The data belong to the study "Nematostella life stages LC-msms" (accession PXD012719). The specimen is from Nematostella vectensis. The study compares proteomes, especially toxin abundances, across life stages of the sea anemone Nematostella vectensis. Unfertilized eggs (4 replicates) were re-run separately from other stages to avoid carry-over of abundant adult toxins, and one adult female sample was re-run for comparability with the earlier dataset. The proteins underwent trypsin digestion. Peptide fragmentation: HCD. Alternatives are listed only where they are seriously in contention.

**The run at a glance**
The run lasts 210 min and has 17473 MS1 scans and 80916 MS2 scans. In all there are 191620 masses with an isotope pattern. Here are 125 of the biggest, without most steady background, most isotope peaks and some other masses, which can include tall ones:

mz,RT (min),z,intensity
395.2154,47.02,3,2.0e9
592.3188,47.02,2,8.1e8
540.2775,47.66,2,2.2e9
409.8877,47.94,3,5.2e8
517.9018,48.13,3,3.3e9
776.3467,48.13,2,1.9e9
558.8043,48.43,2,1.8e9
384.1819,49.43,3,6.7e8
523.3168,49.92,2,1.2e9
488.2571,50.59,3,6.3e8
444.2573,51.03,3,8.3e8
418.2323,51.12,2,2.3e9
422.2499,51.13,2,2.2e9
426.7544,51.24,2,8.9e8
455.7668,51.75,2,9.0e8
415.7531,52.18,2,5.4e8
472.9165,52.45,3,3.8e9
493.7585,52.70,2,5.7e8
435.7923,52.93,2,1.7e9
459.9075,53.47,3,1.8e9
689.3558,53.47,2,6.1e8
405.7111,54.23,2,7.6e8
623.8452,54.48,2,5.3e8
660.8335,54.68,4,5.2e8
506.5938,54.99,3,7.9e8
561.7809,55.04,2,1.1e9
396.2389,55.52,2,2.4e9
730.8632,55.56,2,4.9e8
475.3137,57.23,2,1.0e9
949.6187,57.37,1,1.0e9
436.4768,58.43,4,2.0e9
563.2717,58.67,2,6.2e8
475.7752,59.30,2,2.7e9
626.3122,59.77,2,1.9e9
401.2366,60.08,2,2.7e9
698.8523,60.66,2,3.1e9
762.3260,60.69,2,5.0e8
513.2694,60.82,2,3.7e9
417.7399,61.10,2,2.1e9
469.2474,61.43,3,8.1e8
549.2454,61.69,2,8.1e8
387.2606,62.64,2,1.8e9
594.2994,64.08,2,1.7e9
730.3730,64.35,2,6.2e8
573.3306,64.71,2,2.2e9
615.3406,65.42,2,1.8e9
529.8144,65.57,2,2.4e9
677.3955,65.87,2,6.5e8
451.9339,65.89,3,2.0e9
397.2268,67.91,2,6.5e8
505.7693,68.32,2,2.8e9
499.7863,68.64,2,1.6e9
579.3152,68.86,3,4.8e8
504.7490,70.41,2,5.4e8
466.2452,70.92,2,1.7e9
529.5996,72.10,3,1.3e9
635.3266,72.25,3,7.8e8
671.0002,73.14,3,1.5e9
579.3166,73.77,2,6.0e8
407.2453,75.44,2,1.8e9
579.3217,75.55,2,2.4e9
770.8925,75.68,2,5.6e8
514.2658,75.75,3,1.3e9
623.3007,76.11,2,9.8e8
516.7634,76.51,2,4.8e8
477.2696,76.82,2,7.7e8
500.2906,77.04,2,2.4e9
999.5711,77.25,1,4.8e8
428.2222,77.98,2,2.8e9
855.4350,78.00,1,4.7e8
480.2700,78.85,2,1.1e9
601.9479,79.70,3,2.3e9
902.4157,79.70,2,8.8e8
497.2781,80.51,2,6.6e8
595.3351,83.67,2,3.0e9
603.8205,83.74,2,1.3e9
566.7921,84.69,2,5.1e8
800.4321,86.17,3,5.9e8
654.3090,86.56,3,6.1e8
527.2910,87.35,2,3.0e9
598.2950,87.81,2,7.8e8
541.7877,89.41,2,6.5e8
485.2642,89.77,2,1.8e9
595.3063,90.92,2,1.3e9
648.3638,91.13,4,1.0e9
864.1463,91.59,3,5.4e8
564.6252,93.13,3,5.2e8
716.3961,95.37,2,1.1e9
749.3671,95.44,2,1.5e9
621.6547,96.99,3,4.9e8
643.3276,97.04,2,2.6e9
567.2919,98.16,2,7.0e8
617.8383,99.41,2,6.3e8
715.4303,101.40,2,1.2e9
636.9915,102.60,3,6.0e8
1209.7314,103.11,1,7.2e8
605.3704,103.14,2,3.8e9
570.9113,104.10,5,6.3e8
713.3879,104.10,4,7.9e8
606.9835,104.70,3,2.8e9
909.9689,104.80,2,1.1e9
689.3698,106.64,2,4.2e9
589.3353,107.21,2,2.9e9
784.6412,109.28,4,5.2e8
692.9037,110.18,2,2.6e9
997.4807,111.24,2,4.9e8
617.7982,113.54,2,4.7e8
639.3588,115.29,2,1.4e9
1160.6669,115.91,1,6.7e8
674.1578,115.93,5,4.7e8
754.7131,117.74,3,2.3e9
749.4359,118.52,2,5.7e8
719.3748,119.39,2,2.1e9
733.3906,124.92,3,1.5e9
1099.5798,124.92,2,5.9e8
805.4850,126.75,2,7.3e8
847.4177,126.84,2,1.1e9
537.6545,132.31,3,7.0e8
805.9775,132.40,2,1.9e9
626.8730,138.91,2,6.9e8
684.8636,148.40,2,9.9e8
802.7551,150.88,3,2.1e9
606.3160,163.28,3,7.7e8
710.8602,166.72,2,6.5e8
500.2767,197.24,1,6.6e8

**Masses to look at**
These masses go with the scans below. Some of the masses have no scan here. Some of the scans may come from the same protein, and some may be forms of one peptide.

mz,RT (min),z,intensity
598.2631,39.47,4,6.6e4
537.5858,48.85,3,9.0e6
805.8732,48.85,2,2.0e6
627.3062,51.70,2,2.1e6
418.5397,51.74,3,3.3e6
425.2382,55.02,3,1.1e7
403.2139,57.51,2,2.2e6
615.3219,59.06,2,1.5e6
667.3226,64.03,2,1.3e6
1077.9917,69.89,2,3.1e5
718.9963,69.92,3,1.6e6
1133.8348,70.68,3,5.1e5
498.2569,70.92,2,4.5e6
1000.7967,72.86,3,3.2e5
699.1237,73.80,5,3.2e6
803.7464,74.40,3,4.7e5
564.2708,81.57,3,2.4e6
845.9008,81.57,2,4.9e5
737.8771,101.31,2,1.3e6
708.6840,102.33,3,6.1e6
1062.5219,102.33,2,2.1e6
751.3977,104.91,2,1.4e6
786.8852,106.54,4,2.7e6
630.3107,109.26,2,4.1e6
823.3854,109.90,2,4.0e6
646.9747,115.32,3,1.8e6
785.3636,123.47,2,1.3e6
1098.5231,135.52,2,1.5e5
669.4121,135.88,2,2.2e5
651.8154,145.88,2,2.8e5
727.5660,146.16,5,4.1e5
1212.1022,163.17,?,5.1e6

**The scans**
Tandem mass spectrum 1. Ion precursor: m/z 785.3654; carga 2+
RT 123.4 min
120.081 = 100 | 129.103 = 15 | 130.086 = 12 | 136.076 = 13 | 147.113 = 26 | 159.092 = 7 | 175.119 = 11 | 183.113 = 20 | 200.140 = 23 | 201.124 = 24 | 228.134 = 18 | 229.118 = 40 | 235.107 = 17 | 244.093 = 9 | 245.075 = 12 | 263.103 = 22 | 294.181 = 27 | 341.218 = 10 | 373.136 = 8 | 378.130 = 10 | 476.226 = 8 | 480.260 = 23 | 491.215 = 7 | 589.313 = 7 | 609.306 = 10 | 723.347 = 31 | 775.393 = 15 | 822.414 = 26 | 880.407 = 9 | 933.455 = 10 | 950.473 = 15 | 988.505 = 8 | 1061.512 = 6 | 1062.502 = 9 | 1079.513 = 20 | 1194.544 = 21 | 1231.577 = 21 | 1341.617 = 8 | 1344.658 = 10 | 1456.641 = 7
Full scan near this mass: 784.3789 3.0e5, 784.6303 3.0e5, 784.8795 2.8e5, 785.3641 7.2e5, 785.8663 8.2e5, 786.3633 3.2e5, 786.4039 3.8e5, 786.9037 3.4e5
Matched peaks: 120.081 -> imm F | 129.103 -> y1-H2O | 130.086 -> y1-NH3 | 147.113 -> y1 | 159.092 -> imm W | 200.140 -> internal QV-CO | 201.124 -> a2 | 228.134 -> internal QV | 229.118 -> b2 | 235.107 -> internal DF-CO | 244.093 -> internal NE | 245.075 -> internal DE | 263.103 -> internal DF | 294.181 -> y2 | 373.136 -> internal DEQ | 378.130 -> internal DFD | 480.260 -> y3 | 491.215 -> b4 | 609.306 -> y4 | 723.347 -> y5 | 822.414 -> y6 | 933.455 -> y7-NH3 | 950.473 -> y7 | 1061.512 -> y8-H2O | 1079.513 -> y8 | 1194.544 -> y9 | 1341.617 -> y10 | 1456.641 -> y11
Top candidate: LDFDEQVNEWFK
Certainty: near certain
From: Hsp70-interacting protein N-terminal domain-containing protein (NEMVEDRAFT_v1g79755, A7RFM8)

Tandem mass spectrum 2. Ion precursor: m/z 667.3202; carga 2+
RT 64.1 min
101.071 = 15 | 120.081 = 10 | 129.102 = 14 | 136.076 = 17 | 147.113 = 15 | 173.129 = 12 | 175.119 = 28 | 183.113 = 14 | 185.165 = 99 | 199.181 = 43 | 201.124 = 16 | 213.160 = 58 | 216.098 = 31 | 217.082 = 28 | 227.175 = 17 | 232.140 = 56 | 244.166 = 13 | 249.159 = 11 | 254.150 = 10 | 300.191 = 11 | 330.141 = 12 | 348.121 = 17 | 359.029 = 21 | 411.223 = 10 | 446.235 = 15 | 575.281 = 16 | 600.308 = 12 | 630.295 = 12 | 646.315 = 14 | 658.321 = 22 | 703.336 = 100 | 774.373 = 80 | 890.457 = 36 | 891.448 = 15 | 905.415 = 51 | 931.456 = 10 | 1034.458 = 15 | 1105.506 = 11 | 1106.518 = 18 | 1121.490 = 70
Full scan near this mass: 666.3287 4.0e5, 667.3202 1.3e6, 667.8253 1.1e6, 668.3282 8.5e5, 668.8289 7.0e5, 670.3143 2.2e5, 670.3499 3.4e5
Matched peaks: 173.129 -> internal LS-CO | 175.119 -> y1 | 183.113 -> internal LS-H2O | 185.165 -> a2 | 201.124 -> internal LS | 213.160 -> b2 | 217.082 -> internal SE | 232.140 -> y2 | 300.191 -> b3 | 330.141 -> y3-NH3 | 348.121 -> internal SEM | 411.223 -> b4-H2O | 446.235 -> y4 | 575.281 -> y5 | 646.315 -> y6 | 658.321 -> precursor-H2O++ | 703.336 -> y7 | 774.373 -> y8 | 905.415 -> y9 | 1034.458 -> y10 | 1121.490 -> y11
Top candidate: VLSEMAGAEVDGR
Certainty: very likely
From: Serine/arginine-rich splicing factor 2 (NEMVEDRAFT_v1g244349, A7SCR4)

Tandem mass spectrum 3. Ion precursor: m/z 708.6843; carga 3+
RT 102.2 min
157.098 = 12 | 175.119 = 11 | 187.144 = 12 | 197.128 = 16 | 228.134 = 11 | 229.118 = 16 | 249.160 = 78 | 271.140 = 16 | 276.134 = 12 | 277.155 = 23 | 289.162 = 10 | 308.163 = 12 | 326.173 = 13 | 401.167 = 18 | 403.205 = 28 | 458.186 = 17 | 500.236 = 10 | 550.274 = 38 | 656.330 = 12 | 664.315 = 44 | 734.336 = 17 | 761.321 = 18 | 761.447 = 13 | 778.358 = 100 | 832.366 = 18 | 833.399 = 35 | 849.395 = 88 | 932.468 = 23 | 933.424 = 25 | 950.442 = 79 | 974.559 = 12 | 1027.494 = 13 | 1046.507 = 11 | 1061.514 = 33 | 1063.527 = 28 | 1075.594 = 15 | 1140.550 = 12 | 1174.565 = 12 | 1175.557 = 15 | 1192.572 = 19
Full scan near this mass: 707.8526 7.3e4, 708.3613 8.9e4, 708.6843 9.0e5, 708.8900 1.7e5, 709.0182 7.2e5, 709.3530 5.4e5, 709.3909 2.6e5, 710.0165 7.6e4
Matched peaks: 175.119 -> y1 | 229.118 -> internal VE | 249.160 -> a2 | 277.155 -> b2 | 289.162 -> y2 | 401.167 -> internal PSTD | 403.205 -> y3 | 500.236 -> internal PSTDV | 550.274 -> y4 | 664.315 -> y5 | 734.336 -> b7 | 778.358 -> y6 | 832.366 -> y7-NH3 | 833.399 -> b8 | 849.395 -> y7 | 932.468 -> b9 | 933.424 -> y8-NH3 | 950.442 -> y8 | 1046.507 -> y9-NH3 | 1061.514 -> b10 | 1063.527 -> y9 | 1174.565 -> y10-H2O | 1192.572 -> y10
Top candidate: LYGPSTDVVELTANNFNNR
Certainty: near certain
From: protein disulfide-isomerase (NEMVEDRAFT_v1g117546, A7SGL1)

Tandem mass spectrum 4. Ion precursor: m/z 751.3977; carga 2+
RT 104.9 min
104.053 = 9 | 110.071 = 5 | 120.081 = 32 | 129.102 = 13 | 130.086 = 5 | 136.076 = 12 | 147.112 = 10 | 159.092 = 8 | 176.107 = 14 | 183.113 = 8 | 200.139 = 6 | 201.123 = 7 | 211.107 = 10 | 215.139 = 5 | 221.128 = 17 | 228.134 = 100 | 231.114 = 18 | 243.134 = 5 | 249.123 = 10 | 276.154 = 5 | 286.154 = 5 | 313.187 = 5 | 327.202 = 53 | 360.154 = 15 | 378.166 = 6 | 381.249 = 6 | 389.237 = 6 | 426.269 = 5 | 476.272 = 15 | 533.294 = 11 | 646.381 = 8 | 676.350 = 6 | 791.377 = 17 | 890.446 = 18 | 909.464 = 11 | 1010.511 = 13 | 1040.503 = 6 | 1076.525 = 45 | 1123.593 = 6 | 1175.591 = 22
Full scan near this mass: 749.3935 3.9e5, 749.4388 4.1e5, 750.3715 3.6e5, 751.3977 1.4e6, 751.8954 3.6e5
Matched peaks: 129.102 -> y1-H2O | 130.086 -> y1-NH3 | 147.112 -> y1 | 159.092 -> imm W | 183.113 -> internal SL-H2O | 200.139 -> a2 | 201.123 -> internal SL | 211.107 -> b2-NH3 | 215.139 -> internal LE-CO | 228.134 -> b2 | 243.134 -> internal LE | 276.154 -> y2 | 286.154 -> internal VW | 313.187 -> internal NVV | 327.202 -> b3 | 389.237 -> y3 | 426.269 -> b4 | 476.272 -> y4 | 676.350 -> y6 | 791.377 -> y7 | 890.446 -> y8 | 1076.525 -> y9 | 1175.591 -> y10
Top candidate: LNVVWVDAESLEK
Certainty: near certain
From: CTP synthase (NEMVEDRAFT_v1g239752, A7RPD3)

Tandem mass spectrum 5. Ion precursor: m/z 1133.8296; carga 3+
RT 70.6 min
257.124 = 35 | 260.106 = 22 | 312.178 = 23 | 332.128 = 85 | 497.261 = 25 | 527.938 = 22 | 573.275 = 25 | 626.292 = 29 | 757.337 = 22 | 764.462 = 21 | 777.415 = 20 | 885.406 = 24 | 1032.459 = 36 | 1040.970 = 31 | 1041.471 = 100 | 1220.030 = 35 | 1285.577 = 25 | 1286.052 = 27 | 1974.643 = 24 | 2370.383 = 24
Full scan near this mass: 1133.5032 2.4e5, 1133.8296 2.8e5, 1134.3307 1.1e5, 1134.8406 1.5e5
Matched peaks: 257.124 -> internal QQ | 260.106 -> internal QM | 312.178 -> y2 | 332.128 -> b3 | 497.261 -> y4 | 573.275 -> b5 | 626.292 -> y5 | 757.337 -> y6 | 885.406 -> y7 | 1032.459 -> y17-H2O++ | 1041.471 -> y17++ | 1220.030 -> y21++
Top candidate: MAELQQQMGGQDPAQMQQQQQQ(+0.98)QMENAHR isolated at M+1
Certainty: long shot
Also possible: MAELQQQMGGQDPAQMQQ(+0.98)QQQQQMENAHR isolated at M+1 - long shot; MAELQQQMGGQDPAQMQ(+0.98)QQQQQQMENAHR isolated at M+1 - long shot; MAELQQQMGGQDPAQMQQQ(+0.98)QQQQMENAHR isolated at M+1 - long shot
From: Programmed cell death protein 5 (NEMVEDRAFT_v1g165764, A7S2W2), if the peptide is right

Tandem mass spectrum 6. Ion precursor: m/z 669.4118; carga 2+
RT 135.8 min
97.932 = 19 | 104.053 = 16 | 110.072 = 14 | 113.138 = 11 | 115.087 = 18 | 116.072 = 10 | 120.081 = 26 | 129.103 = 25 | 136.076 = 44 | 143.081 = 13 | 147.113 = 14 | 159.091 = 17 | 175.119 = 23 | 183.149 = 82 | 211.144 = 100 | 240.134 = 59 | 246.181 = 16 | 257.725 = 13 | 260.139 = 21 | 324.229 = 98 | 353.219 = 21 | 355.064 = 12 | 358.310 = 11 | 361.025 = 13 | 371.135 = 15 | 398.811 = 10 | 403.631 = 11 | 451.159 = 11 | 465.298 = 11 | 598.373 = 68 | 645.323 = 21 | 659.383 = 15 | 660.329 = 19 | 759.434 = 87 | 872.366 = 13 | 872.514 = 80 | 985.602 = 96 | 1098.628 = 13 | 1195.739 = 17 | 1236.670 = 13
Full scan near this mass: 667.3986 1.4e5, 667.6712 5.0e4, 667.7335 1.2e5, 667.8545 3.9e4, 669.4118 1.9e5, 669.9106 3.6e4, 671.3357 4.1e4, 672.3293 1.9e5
Matched peaks: 115.087 -> a1 | 129.103 -> y1-H2O | 143.081 -> b1 | 147.113 -> y1 | 183.149 -> internal PL-CO | 211.144 -> internal PL | 240.134 -> b2 | 246.181 -> y2 | 324.229 -> internal PLL | 353.219 -> b3 | 598.373 -> y11++ | 759.434 -> y7 | 872.514 -> y8 | 985.602 -> y9 | 1195.739 -> y11
Top candidate: (+43.01)-VPLLLSQQGLVK
Certainty: very likely
From: CTP synthase (NEMVEDRAFT_v1g239752, A7RPD3)

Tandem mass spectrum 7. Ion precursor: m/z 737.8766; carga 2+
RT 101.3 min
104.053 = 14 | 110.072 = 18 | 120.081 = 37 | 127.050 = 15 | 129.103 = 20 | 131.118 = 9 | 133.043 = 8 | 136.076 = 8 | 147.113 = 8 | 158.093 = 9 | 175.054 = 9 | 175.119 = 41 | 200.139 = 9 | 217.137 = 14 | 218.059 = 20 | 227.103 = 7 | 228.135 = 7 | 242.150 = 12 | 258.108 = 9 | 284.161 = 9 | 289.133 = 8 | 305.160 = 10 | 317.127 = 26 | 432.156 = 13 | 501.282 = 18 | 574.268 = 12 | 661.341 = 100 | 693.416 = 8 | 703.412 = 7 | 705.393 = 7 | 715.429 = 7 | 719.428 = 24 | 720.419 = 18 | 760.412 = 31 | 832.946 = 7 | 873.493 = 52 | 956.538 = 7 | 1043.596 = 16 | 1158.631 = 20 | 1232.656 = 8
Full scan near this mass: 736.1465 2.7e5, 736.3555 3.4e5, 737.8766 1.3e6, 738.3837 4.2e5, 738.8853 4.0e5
Matched peaks: 120.081 -> imm F | 133.043 -> a1 | 158.093 -> y1-NH3 | 175.119 -> y1 | 218.059 -> b2 | 289.133 -> a3 | 317.127 -> b3 | 432.156 -> b4 | 661.341 -> y7 | 760.412 -> y8 | 873.493 -> y9 | 1043.596 -> y11 | 1158.631 -> y12
Top candidate: C(+57.02)GVDGILVPGGFGAR
Certainty: near certain
From: CTP synthase (NEMVEDRAFT_v1g239752, A7RPD3)

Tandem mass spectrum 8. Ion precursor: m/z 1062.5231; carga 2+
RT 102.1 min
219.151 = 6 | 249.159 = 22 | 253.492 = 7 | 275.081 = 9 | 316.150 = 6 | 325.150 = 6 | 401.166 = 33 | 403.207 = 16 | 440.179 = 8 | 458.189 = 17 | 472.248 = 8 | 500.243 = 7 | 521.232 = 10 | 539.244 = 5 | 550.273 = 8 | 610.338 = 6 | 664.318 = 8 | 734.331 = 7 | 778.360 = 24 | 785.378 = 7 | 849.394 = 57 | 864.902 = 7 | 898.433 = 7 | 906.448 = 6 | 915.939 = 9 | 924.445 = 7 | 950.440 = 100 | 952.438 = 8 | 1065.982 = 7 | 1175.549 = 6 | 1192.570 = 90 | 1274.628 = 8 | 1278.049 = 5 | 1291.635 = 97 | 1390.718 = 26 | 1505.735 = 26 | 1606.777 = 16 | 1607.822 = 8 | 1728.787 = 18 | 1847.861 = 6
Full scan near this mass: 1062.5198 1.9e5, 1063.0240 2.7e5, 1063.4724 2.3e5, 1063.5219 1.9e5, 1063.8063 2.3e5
Same neutral mass as scan 3, at another charge and at about the same time. The peaks in common include that scan's b7, y3, y4, y5, y6, y7, y8 and y10.
Matched peaks: 249.159 -> a2 | 316.150 -> internal TDV | 401.166 -> internal PSTD | 403.207 -> y3 | 500.243 -> b5-H2O | 550.273 -> y4 | 664.318 -> y5 | 734.331 -> b7 | 778.360 -> y6 | 849.394 -> y7 | 915.939 -> y17-NH3++ | 924.445 -> y17++ | 950.440 -> y8 | 1175.549 -> y10-NH3 | 1192.570 -> y10 | 1274.628 -> y11-NH3 | 1291.635 -> y11 | 1390.718 -> y12 | 1505.735 -> y13 | 1606.777 -> y14 | 1847.861 -> y17
Top candidate: LYGPSTDVVELTANNFNNR
Certainty: near certain
From: protein disulfide-isomerase (NEMVEDRAFT_v1g117546, A7SGL1)

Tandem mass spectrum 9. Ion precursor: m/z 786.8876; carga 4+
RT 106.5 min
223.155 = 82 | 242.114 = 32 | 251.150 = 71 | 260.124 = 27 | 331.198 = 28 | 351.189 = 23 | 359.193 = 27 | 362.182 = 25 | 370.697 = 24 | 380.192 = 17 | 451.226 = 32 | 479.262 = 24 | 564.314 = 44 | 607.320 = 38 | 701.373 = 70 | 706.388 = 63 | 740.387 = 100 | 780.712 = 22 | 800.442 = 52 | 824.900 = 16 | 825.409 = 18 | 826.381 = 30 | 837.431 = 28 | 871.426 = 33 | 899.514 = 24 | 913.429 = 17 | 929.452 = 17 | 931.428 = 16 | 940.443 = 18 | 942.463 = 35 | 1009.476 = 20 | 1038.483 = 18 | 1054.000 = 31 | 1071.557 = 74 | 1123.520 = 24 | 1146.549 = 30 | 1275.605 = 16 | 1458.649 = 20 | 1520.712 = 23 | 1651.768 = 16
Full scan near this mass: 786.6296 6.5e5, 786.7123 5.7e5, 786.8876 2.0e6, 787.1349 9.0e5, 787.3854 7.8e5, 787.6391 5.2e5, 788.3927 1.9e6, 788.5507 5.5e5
Matched peaks: 242.114 -> b3-H2O | 260.124 -> b3 | 331.198 -> a4 | 359.193 -> b4 | 362.182 -> y6-NH3++ | 370.697 -> y6++ | 740.387 -> y6 | 824.900 -> y14++ | 825.409 -> y14++ M+1 | 871.426 -> y7 | 929.452 -> b10 | 942.463 -> y8 | 1146.549 -> y10 | 1275.605 -> y11
Top candidate: TTGVVLDAGDGVSHSVPIYEGFAMPHSIMR isolated at M+1
Certainty: very likely
From: Beta-centractin (NEMVEDRAFT_v1g159077, A7RID7)

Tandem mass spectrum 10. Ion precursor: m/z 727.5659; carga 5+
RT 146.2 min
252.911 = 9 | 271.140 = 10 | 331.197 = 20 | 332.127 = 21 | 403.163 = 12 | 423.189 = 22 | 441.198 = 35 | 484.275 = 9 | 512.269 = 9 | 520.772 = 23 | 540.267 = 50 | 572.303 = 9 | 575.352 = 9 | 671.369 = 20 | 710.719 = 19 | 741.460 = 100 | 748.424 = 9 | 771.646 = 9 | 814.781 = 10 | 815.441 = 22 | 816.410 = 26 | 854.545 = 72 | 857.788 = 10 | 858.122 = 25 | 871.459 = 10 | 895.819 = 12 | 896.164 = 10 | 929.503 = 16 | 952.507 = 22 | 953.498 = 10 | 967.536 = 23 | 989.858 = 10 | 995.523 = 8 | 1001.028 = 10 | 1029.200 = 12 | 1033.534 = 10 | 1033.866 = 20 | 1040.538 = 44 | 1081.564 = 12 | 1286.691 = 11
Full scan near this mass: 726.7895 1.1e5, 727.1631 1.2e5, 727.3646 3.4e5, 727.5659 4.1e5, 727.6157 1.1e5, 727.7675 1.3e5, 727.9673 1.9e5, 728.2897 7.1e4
Matched peaks: 332.127 -> b3 | 403.163 -> b4 | 484.275 -> y9++ | 575.352 -> y5 | 814.781 -> y22+++ | 857.788 -> y23+++ | 858.122 -> y23+++ M+1 | 952.507 -> y26+++ | 967.536 -> y9 | 995.523 -> y27+++ | 1001.028 -> y18++ | 1033.534 -> y28+++ | 1033.866 -> y28+++ M+1 | 1081.564 -> y10
Top candidate: AMEAMNEGNLEEAIKLFTDAIMKNPHSAPLFAK isolated at M+2
Certainty: likely
From: Hsp70-interacting protein N-terminal domain-containing protein (NEMVEDRAFT_v1g79755, A7RFM8), if the peptide is right

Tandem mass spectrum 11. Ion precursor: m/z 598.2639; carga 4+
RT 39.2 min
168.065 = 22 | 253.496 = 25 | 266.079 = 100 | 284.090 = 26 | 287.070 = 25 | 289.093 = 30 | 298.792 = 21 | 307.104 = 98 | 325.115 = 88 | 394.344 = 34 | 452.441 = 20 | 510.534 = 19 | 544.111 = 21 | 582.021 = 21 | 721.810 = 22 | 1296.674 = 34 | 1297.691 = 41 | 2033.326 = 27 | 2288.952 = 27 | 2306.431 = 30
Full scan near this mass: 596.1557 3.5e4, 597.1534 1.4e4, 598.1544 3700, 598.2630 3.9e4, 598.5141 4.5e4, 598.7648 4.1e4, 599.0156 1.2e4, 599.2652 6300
Matched peaks: none
Top candidate: no confident match

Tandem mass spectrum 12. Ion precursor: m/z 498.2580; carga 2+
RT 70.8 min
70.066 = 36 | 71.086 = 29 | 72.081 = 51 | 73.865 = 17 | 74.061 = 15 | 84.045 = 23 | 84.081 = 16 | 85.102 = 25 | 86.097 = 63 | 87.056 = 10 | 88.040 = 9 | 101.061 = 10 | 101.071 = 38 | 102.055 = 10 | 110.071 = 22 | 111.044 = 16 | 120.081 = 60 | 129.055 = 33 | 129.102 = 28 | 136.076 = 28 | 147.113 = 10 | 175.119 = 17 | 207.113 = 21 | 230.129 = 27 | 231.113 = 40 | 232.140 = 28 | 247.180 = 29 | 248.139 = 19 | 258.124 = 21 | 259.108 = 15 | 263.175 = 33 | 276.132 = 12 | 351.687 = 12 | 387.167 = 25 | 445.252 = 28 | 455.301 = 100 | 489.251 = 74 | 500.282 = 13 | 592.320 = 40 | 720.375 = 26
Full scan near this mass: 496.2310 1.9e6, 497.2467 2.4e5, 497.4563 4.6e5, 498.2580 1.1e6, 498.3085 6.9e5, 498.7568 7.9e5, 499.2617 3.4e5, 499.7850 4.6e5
Matched peaks: 72.081 -> imm V | 84.045 -> imm Q-NH3 | 87.056 -> imm N | 101.071 -> a1 | 120.081 -> imm F | 175.119 -> y1 | 232.140 -> y2 | 248.139 -> a2 | 258.124 -> b2-H2O | 259.108 -> b2-NH3 | 276.132 -> b2 | 387.167 -> b3-NH3 | 445.252 -> y4 | 489.251 -> precursor-H2O++ | 592.320 -> y5 | 720.375 -> y6
Top candidate: QFQFNVGR
Certainty: near certain
From: CTP synthase (NEMVEDRAFT_v1g239752, A7RPD3)

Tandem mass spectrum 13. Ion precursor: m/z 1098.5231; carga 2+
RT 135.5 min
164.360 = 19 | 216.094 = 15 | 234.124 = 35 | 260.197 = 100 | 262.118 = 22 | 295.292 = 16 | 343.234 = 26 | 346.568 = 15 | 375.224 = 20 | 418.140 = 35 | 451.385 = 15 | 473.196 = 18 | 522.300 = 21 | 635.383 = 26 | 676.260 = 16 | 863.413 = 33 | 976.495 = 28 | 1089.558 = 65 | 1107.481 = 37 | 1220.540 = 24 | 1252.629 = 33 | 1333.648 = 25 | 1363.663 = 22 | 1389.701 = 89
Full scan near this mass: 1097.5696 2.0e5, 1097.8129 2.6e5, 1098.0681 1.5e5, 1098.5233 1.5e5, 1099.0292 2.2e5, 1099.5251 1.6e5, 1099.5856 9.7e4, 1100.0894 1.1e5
Matched peaks: 234.124 -> a2 | 260.197 -> y2 | 262.118 -> b2 | 375.224 -> y3 | 418.140 -> internal C(+57.02)AAD | 676.260 -> b6-H2O | 863.413 -> y7 | 976.495 -> y8 | 1089.558 -> y9 | 1107.481 -> b9 | 1220.540 -> b10 | 1252.629 -> y10 | 1333.648 -> b11 | 1389.701 -> y11
Top candidate: NFTSDEIHYLLWC(+57.02)AADLK
Certainty: very likely
From: ornithine carbamoyltransferase (NEMVEDRAFT_v1g182282, A7RV06)

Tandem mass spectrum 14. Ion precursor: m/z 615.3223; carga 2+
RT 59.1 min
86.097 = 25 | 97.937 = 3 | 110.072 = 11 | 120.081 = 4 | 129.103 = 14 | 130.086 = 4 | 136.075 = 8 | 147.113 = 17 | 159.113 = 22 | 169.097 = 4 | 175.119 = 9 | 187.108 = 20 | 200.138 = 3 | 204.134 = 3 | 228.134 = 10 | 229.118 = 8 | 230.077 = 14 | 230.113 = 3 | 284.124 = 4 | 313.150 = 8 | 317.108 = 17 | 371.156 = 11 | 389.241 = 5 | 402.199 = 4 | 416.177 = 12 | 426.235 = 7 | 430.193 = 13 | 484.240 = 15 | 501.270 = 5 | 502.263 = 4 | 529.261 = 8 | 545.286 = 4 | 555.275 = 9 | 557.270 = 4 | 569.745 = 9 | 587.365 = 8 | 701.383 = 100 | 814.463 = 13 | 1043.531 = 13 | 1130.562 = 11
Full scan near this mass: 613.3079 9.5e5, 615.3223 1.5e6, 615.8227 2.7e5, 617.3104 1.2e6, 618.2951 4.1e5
Matched peaks: 86.097 -> imm L/I | 129.103 -> y1-H2O | 130.086 -> y1-NH3 | 147.113 -> y1 | 200.138 -> a2 | 228.134 -> b2 | 317.108 -> internal NSD | 402.199 -> a4 | 416.177 -> internal NSDV | 430.193 -> b4 | 501.270 -> a5 | 529.261 -> b5 | 701.383 -> y7
Top candidate: LNSDVGVPVDSK
Certainty: likely
From: Steroid 21-hydroxylase (NEMVEDRAFT_v1g231212, A7SZJ0), if the peptide is right

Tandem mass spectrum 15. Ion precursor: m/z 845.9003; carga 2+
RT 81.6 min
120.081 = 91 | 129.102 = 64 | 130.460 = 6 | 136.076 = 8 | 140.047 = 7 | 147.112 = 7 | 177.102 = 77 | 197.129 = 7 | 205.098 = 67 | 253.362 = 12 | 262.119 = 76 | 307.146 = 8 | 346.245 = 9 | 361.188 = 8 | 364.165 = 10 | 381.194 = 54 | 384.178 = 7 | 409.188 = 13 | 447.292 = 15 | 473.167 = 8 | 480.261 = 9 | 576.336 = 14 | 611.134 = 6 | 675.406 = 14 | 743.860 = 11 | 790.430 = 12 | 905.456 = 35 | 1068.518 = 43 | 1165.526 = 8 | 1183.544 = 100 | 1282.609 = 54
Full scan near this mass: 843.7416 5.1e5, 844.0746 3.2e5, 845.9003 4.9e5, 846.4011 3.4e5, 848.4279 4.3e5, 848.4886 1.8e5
Matched peaks: 120.081 -> imm F | 129.102 -> y1-H2O | 136.076 -> imm Y | 147.112 -> y1 | 177.102 -> a2 | 205.098 -> b2 | 262.119 -> b3 | 346.245 -> y3 | 381.194 -> a4 | 409.188 -> b4 | 447.292 -> y4 | 576.336 -> y5 | 675.406 -> y6 | 743.860 -> y13++ | 790.430 -> y7 | 905.456 -> y8 | 1068.518 -> y9 | 1165.526 -> y10-H2O | 1183.544 -> y10 | 1282.609 -> y11
Top candidate: GFGFVDYDDVETAKK
Certainty: near certain
From: Serine/arginine-rich splicing factor 2 (NEMVEDRAFT_v1g244349, A7SCR4)

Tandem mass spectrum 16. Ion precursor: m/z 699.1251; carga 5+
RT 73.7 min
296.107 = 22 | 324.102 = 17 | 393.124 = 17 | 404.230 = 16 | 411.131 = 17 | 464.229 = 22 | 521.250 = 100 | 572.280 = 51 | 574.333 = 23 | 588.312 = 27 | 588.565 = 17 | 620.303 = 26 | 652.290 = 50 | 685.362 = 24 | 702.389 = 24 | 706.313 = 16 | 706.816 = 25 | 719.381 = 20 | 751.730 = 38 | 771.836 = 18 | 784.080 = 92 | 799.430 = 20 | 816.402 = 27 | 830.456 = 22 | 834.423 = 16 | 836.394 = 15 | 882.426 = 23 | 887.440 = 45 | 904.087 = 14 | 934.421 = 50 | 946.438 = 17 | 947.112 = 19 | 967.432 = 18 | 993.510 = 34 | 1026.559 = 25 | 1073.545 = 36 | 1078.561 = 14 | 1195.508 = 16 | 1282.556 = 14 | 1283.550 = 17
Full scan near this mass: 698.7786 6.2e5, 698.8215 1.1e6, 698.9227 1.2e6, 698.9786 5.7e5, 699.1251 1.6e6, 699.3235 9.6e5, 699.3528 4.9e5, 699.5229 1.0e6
Matched peaks: 464.229 -> y4 | 521.250 -> y5 | 652.290 -> y6 | 706.313 -> y13++ | 706.816 -> y13++ M+1 | 771.836 -> y14++ | 904.087 -> b25+++ | 934.421 -> y9
Top candidate: DANTTEVDPDTKHPVVIDMPEHNPGQMGGTMR isolated at M+2
Certainty: toss-up
From: CTP synthase (NEMVEDRAFT_v1g239752, A7RPD3), if the peptide is right

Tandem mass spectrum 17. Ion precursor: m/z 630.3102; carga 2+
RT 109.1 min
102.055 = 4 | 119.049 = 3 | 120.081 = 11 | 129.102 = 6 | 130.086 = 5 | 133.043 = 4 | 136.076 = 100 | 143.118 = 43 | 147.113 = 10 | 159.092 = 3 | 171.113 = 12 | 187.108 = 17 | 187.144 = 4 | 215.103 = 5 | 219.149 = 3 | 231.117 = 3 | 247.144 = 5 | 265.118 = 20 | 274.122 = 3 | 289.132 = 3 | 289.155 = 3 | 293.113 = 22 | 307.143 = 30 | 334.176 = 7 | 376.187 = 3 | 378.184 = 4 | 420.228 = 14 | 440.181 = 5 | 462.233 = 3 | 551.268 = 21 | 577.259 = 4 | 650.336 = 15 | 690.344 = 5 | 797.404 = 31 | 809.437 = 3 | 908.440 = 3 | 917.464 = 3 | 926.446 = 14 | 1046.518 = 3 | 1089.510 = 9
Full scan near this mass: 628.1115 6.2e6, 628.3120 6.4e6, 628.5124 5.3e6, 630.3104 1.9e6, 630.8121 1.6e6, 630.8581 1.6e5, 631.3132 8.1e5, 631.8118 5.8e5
Matched peaks: 102.055 -> imm E | 120.081 -> imm F | 129.102 -> y1-H2O | 130.086 -> y1-NH3 | 133.043 -> imm C(cam) | 136.076 -> imm Y | 143.118 -> a2 | 147.113 -> y1 | 171.113 -> b2 | 219.149 -> internal FV-CO | 231.117 -> internal VM | 247.144 -> internal FV | 265.118 -> internal YE-CO | 274.122 -> internal LC(+57.02) | 289.132 -> y2-H2O | 293.113 -> internal YE | 307.143 -> y2 | 334.176 -> b3 | 376.187 -> internal EFV | 378.184 -> internal FVM | 420.228 -> y3 | 440.181 -> internal YEF | 551.268 -> y4 | 650.336 -> y5 | 797.404 -> y6 | 908.440 -> y7-H2O | 926.446 -> y7 | 1089.510 -> y8
Top candidate: GLYEFVMLC(+57.02)K
Certainty: near certain
From: Hsp70-interacting protein N-terminal domain-containing protein (NEMVEDRAFT_v1g79755, A7RFM8)

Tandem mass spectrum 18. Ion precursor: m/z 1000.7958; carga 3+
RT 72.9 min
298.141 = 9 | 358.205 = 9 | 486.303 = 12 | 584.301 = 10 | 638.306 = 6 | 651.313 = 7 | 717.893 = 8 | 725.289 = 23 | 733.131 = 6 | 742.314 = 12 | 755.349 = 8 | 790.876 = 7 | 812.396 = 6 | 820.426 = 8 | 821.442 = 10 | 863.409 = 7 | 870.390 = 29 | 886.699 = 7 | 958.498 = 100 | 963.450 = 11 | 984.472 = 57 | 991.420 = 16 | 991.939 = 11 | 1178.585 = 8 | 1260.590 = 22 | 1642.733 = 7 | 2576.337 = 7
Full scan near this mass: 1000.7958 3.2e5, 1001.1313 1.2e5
Matched peaks: 358.205 -> y3 | 584.301 -> y5 | 651.313 -> b6 | 870.390 -> y15++ | 963.450 -> b9 | 1260.590 -> b12 | 1642.733 -> y14
Top candidate: LPDPPMPSQPEAPPQEENMDSKPEPNK isolated at M+1
Certainty: toss-up
From: Hsp70-interacting protein N-terminal domain-containing protein (NEMVEDRAFT_v1g79755, A7RFM8), if the peptide is right

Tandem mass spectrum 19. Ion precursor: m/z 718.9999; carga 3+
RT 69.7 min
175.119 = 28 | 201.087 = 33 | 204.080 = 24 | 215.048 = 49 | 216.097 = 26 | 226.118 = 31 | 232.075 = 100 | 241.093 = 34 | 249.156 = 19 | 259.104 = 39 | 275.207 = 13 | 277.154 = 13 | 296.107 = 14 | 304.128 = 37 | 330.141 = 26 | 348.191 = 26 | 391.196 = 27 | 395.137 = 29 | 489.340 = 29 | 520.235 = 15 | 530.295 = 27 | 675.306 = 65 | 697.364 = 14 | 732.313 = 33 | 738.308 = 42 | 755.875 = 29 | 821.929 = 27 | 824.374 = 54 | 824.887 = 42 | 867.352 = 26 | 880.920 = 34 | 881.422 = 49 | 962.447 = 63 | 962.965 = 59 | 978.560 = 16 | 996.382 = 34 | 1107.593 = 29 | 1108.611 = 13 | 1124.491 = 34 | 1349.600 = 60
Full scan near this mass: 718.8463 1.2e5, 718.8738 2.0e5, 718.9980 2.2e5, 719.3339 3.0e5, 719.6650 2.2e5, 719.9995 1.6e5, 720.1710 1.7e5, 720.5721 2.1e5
Matched peaks: 175.119 -> y1 | 204.080 -> a2 | 226.118 -> internal PQ | 232.075 -> b2 | 277.154 -> internal YL | 348.191 -> internal YLA | 391.196 -> y3 | 395.137 -> b3 | 520.235 -> y4 | 675.306 -> y11++ | 732.313 -> y12++ | 738.308 -> y6 | 824.374 -> y14++ | 867.352 -> y7 | 880.920 -> y15++ | 881.422 -> y15++ M+1 | 962.447 -> y16++ | 996.382 -> y8 | 1124.491 -> y9 | 1349.600 -> y11
Top candidate: AC(+57.02)YLALNPQKEESMESER
Certainty: near certain
From: Beta-centractin (NEMVEDRAFT_v1g159077, A7RID7)

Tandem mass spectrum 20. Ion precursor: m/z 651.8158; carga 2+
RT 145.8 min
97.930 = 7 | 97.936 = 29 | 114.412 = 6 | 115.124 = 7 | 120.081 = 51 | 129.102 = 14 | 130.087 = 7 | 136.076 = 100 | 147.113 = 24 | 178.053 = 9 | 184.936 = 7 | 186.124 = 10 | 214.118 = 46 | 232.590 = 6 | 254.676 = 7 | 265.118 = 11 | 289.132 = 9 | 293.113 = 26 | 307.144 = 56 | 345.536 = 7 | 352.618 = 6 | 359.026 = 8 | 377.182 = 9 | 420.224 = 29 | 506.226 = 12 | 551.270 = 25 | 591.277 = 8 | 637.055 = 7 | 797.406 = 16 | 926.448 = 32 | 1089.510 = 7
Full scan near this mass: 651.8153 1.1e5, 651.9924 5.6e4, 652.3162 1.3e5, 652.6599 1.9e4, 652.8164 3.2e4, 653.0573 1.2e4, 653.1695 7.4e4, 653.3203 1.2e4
Relative to scan 17, the neutral mass is about 43.01 Da heavier. Shared peaks include scan 17's y1, y2, y3, y4, y6, y7 and y8. Moved by the same mass: that scan's b2 to 214.118, b3 to 377.182.
Matched peaks: 120.081 -> imm F | 129.102 -> y1-H2O | 130.087 -> y1-NH3 | 136.076 -> imm Y | 147.113 -> y1 | 186.124 -> a2 | 214.118 -> b2 | 265.118 -> internal YE-CO | 289.132 -> y2-H2O | 293.113 -> internal YE | 307.144 -> y2 | 377.182 -> b3 | 420.224 -> y3 | 506.226 -> b4 | 551.270 -> y4 | 797.406 -> y6 | 926.448 -> y7 | 1089.510 -> y8
Top candidate: (+43.01)-GLYEFVMLC(+57.02)K
Certainty: very likely
From: Hsp70-interacting protein N-terminal domain-containing protein (NEMVEDRAFT_v1g79755, A7RFM8)

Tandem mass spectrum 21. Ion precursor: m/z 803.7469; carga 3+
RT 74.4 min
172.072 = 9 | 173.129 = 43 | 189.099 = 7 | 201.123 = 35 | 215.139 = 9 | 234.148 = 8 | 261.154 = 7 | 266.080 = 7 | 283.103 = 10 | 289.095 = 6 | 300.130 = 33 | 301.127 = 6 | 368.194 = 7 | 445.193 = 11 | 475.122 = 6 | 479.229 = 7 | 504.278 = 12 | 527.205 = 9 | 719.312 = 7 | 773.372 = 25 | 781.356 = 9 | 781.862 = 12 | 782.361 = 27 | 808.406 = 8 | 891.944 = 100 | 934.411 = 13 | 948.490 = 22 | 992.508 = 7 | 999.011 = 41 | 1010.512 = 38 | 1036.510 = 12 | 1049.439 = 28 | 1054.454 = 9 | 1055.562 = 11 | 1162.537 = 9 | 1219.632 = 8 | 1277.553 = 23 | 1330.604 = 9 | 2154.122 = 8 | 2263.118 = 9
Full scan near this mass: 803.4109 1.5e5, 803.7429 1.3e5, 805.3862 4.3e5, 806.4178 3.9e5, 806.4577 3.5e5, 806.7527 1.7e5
Matched peaks: 172.072 -> b2 | 201.123 -> y4-NH3++ | 215.139 -> internal LT | 234.148 -> y2 | 283.103 -> b3-NH3 | 300.130 -> b3 | 891.944 -> y18++ | 948.490 -> y19++ | 992.508 -> y10-H2O | 999.011 -> y20++ | 1010.512 -> y10 | 1055.562 -> y21++ | 2263.118 -> b23
Top candidate: GNQLTLPASSSNTKPSSSFSALSK
Certainty: very likely
From: Small acidic protein-like domain-containing protein (NEMVEDRAFT_v1g238943, A7RKJ8)

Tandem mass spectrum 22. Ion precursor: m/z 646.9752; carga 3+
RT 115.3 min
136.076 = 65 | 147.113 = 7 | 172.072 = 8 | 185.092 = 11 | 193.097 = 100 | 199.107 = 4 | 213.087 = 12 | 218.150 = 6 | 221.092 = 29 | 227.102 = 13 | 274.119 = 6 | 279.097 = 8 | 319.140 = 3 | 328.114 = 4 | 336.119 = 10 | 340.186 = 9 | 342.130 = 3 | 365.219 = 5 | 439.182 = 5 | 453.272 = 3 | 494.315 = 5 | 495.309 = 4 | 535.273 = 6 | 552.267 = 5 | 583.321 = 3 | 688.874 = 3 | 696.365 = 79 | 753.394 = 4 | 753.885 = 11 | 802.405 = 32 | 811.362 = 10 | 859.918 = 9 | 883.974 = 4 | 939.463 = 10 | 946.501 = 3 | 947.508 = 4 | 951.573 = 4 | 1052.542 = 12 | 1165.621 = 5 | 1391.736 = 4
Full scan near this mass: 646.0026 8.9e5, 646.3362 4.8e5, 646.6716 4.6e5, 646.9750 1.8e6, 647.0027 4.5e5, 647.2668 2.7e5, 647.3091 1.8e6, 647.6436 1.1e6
Matched peaks: 136.076 -> imm Y | 147.113 -> y1 | 185.092 -> internal DP-CO | 193.097 -> a2 | 199.107 -> internal PE-CO | 213.087 -> internal DP | 218.150 -> y2 | 221.092 -> b2 | 227.102 -> internal PE | 279.097 -> internal YD | 328.114 -> internal DPD | 336.119 -> b3 | 340.186 -> internal PEI | 342.130 -> internal DPE | 365.219 -> y3 | 439.182 -> internal PDPE | 453.272 -> internal PEIL | 535.273 -> y14+++ | 552.267 -> internal PDPEI | 583.321 -> y10++ | 696.365 -> y12++ | 753.885 -> y13++ | 802.405 -> y14++ | 811.362 -> y7 | 859.918 -> y15++ | 939.463 -> y8 | 1052.542 -> y9 | 1165.621 -> y10 | 1391.736 -> y12
Top candidate: GYDPDPEILKDAMEFAK
Certainty: near certain
From: ornithine carbamoyltransferase (NEMVEDRAFT_v1g182282, A7RV06)

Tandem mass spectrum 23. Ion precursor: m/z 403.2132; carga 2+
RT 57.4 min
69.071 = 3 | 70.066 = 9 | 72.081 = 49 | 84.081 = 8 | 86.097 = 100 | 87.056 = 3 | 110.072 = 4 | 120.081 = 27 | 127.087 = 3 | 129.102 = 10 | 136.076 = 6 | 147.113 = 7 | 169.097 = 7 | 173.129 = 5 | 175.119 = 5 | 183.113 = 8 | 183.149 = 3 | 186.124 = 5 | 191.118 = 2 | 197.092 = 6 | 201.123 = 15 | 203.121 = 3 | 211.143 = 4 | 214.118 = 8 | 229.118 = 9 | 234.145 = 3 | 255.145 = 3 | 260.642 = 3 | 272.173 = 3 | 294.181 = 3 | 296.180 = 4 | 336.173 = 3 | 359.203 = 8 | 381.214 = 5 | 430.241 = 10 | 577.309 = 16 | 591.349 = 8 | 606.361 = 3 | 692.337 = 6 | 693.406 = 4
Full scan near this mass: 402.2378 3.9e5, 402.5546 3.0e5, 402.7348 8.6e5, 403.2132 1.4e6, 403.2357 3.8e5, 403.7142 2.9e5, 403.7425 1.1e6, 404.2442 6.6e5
Matched peaks: 70.066 -> imm P | 86.097 -> imm L/I | 120.081 -> imm F | 175.119 -> y1 | 201.123 -> a2 | 229.118 -> b2 | 255.145 -> y2-NH3 | 272.173 -> y2 | 359.203 -> y3 | 430.241 -> y4 | 577.309 -> y5 | 692.337 -> y6
Top candidate: LDFASPR
Certainty: near certain
From: Serine/arginine-rich splicing factor 2 (NEMVEDRAFT_v1g244349, A7SCR4)

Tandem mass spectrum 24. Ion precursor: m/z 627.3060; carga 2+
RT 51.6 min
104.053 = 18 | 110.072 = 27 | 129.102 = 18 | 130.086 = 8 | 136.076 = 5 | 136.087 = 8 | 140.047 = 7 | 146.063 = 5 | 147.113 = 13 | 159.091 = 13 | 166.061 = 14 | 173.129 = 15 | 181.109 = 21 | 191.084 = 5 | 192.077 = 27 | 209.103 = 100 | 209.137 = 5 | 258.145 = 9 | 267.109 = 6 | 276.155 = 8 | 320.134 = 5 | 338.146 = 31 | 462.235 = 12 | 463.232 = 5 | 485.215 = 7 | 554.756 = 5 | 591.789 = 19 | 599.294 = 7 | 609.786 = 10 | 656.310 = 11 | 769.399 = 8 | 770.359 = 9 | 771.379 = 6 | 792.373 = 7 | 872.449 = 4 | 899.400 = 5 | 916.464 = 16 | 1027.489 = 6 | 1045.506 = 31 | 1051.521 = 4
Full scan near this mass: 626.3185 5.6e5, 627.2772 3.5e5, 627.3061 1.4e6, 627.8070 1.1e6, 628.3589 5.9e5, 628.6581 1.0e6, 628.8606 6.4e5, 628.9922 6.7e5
Matched peaks: 110.072 -> imm H | 129.102 -> y1-H2O | 130.086 -> y1-NH3 | 147.113 -> y1 | 159.091 -> imm W | 181.109 -> a2 | 209.103 -> b2 | 258.145 -> y2-H2O | 267.109 -> internal HE | 276.155 -> y2 | 320.134 -> b3-H2O | 338.146 -> b3 | 462.235 -> y3 | 485.215 -> b4 | 591.789 -> y9++ | 599.294 -> y4 | 656.310 -> y5 | 769.399 -> y6 | 792.373 -> b7 | 916.464 -> y7 | 1045.506 -> y8
Top candidate: AHEFLGHWEK
Certainty: near certain
From: Hsp70-interacting protein N-terminal domain-containing protein (NEMVEDRAFT_v1g79755, A7RFM8)

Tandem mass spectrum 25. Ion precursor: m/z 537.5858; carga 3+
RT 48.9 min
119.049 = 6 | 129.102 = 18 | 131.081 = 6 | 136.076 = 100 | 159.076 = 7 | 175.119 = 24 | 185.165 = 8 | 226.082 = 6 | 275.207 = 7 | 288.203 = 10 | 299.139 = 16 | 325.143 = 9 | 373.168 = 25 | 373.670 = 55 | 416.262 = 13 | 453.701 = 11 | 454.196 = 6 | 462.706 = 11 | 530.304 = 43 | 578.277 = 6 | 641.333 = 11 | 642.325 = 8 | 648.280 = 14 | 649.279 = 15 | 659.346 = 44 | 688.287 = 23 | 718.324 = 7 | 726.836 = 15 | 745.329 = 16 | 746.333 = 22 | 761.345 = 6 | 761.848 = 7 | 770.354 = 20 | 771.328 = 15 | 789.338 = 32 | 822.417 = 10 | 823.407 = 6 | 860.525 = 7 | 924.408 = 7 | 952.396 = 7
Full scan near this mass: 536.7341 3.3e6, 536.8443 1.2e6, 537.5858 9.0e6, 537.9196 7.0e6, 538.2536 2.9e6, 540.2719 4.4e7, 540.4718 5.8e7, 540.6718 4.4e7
Matched peaks: 131.081 -> a2 | 136.076 -> imm Y | 159.076 -> b2 | 175.119 -> y1 | 288.203 -> y2 | 416.262 -> y3 | 530.304 -> y4 | 641.333 -> y5-H2O | 642.325 -> y5-NH3 | 659.346 -> y5 | 688.287 -> b6 | 718.324 -> y11-NH3++ | 726.836 -> y11++ | 761.345 -> y12-H2O++ | 761.848 -> y12-NH3++ | 770.354 -> y12++ | 771.328 -> b7-H2O | 789.338 -> b7 | 822.417 -> y6 | 924.408 -> a8 | 952.396 -> b8
Top candidate: ASEREDTYENQIR
Certainty: near certain
From: Tropomyosin (NEMVEDRAFT_v1g237239, Q6S5G5)

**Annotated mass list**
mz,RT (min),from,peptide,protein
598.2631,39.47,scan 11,unassigned,-
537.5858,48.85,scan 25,ASEREDTYENQIR,Tropomyosin (Q6S5G5)
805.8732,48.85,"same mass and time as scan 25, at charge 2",ASEREDTYENQIR,Tropomyosin (Q6S5G5)
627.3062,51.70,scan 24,AHEFLGHWEK,Hsp70-interacting protein N-terminal domain-containing protein (A7RFM8)
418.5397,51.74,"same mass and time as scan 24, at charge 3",AHEFLGHWEK,Hsp70-interacting protein N-terminal domain-containing protein (A7RFM8)
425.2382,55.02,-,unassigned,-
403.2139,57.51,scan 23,LDFASPR,Serine/arginine-rich splicing factor 2 (A7SCR4)
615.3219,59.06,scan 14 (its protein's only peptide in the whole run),LNSDVGVPVDSK (uncertain),"Steroid 21-hydroxylase (A7SZJ0), if the peptide is right (rests on one peptide)"
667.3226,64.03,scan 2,VLSEMAGAEVDGR,Serine/arginine-rich splicing factor 2 (A7SCR4)
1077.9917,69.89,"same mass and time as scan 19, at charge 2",AC(+57.02)YLALNPQKEESMESER,Beta-centractin (A7RID7)
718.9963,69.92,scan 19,AC(+57.02)YLALNPQKEESMESER,Beta-centractin (A7RID7)
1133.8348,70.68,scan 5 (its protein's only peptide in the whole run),MAELQQQMGGQDPAQMQQQQQQ(+0.98)QMENAHR isolated at M+1 (only a guess),"Programmed cell death protein 5 (A7S2W2), if the peptide is right (rests on one peptide)"
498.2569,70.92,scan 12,QFQFNVGR,CTP synthase (A7RPD3)
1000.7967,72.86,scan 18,LPDPPMPSQPEAPPQEENMDSKPEPNK isolated at M+1 (uncertain),"Hsp70-interacting protein N-terminal domain-containing protein (A7RFM8), if the peptide is right"
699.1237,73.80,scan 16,DANTTEVDPDTKHPVVIDMPEHNPGQMGGTMR isolated at M+2 (uncertain),"CTP synthase (A7RPD3), if the peptide is right"
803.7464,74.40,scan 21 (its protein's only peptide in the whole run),GNQLTLPASSSNTKPSSSFSALSK,Small acidic protein-like domain-containing protein (A7RKJ8) (rests on one peptide)
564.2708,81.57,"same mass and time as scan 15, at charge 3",GFGFVDYDDVETAKK,Serine/arginine-rich splicing factor 2 (A7SCR4)
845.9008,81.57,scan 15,GFGFVDYDDVETAKK,Serine/arginine-rich splicing factor 2 (A7SCR4)
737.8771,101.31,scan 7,C(+57.02)GVDGILVPGGFGAR,CTP synthase (A7RPD3)
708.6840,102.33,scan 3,LYGPSTDVVELTANNFNNR,protein disulfide-isomerase (A7SGL1)
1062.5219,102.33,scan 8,LYGPSTDVVELTANNFNNR,protein disulfide-isomerase (A7SGL1)
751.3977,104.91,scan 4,LNVVWVDAESLEK,CTP synthase (A7RPD3)
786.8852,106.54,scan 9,TTGVVLDAGDGVSHSVPIYEGFAMPHSIMR isolated at M+1,Beta-centractin (A7RID7)
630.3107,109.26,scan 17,GLYEFVMLC(+57.02)K,Hsp70-interacting protein N-terminal domain-containing protein (A7RFM8)
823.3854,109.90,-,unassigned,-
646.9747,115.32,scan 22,GYDPDPEILKDAMEFAK,ornithine carbamoyltransferase (A7RV06)
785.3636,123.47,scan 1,LDFDEQVNEWFK,Hsp70-interacting protein N-terminal domain-containing protein (A7RFM8)
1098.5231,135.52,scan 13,NFTSDEIHYLLWC(+57.02)AADLK,ornithine carbamoyltransferase (A7RV06)
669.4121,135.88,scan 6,(+43.01)-VPLLLSQQGLVK,CTP synthase (A7RPD3)
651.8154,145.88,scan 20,(+43.01)-GLYEFVMLC(+57.02)K,Hsp70-interacting protein N-terminal domain-containing protein (A7RFM8)
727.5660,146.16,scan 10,AMEAMNEGNLEEAIKLFTDAIMKNPHSAPLFAK isolated at M+2 (uncertain),"Hsp70-interacting protein N-terminal domain-containing protein (A7RFM8), if the peptide is right"
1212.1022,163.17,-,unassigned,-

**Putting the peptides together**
- Scans 1, 17, 20 and 24: 3 peptides of Hsp70-interacting protein N-terminal domain-containing protein (NEMVEDRAFT_v1g79755, A7RFM8). These scans cover residues 13-22, 184-193 and 204-215 of its 238 residues. Scans 10 and 18 may belong here too.
- Scans 2, 15 and 23: 3 peptides of Serine/arginine-rich splicing factor 2 (NEMVEDRAFT_v1g244349, A7SCR4). These scans cover residues 516-543 and 547-553 of its 607 residues.
- Scans 4, 6, 7 and 12: 4 peptides of CTP synthase (NEMVEDRAFT_v1g239752, A7RPD3). These scans cover residues 135-142, 223-234, 304-316 and 334-348 of its 563 residues. Scan 16 may belong here too.
- Scans 9 and 19: 2 peptides of Beta-centractin (NEMVEDRAFT_v1g159077, A7RID7). These scans cover residues 153-182 and 221-238 of its 376 residues.
- Scans 13 and 22: 2 peptides of ornithine carbamoyltransferase (NEMVEDRAFT_v1g182282, A7RV06). These scans cover residues 57-74 and 237-253 of its 369 residues.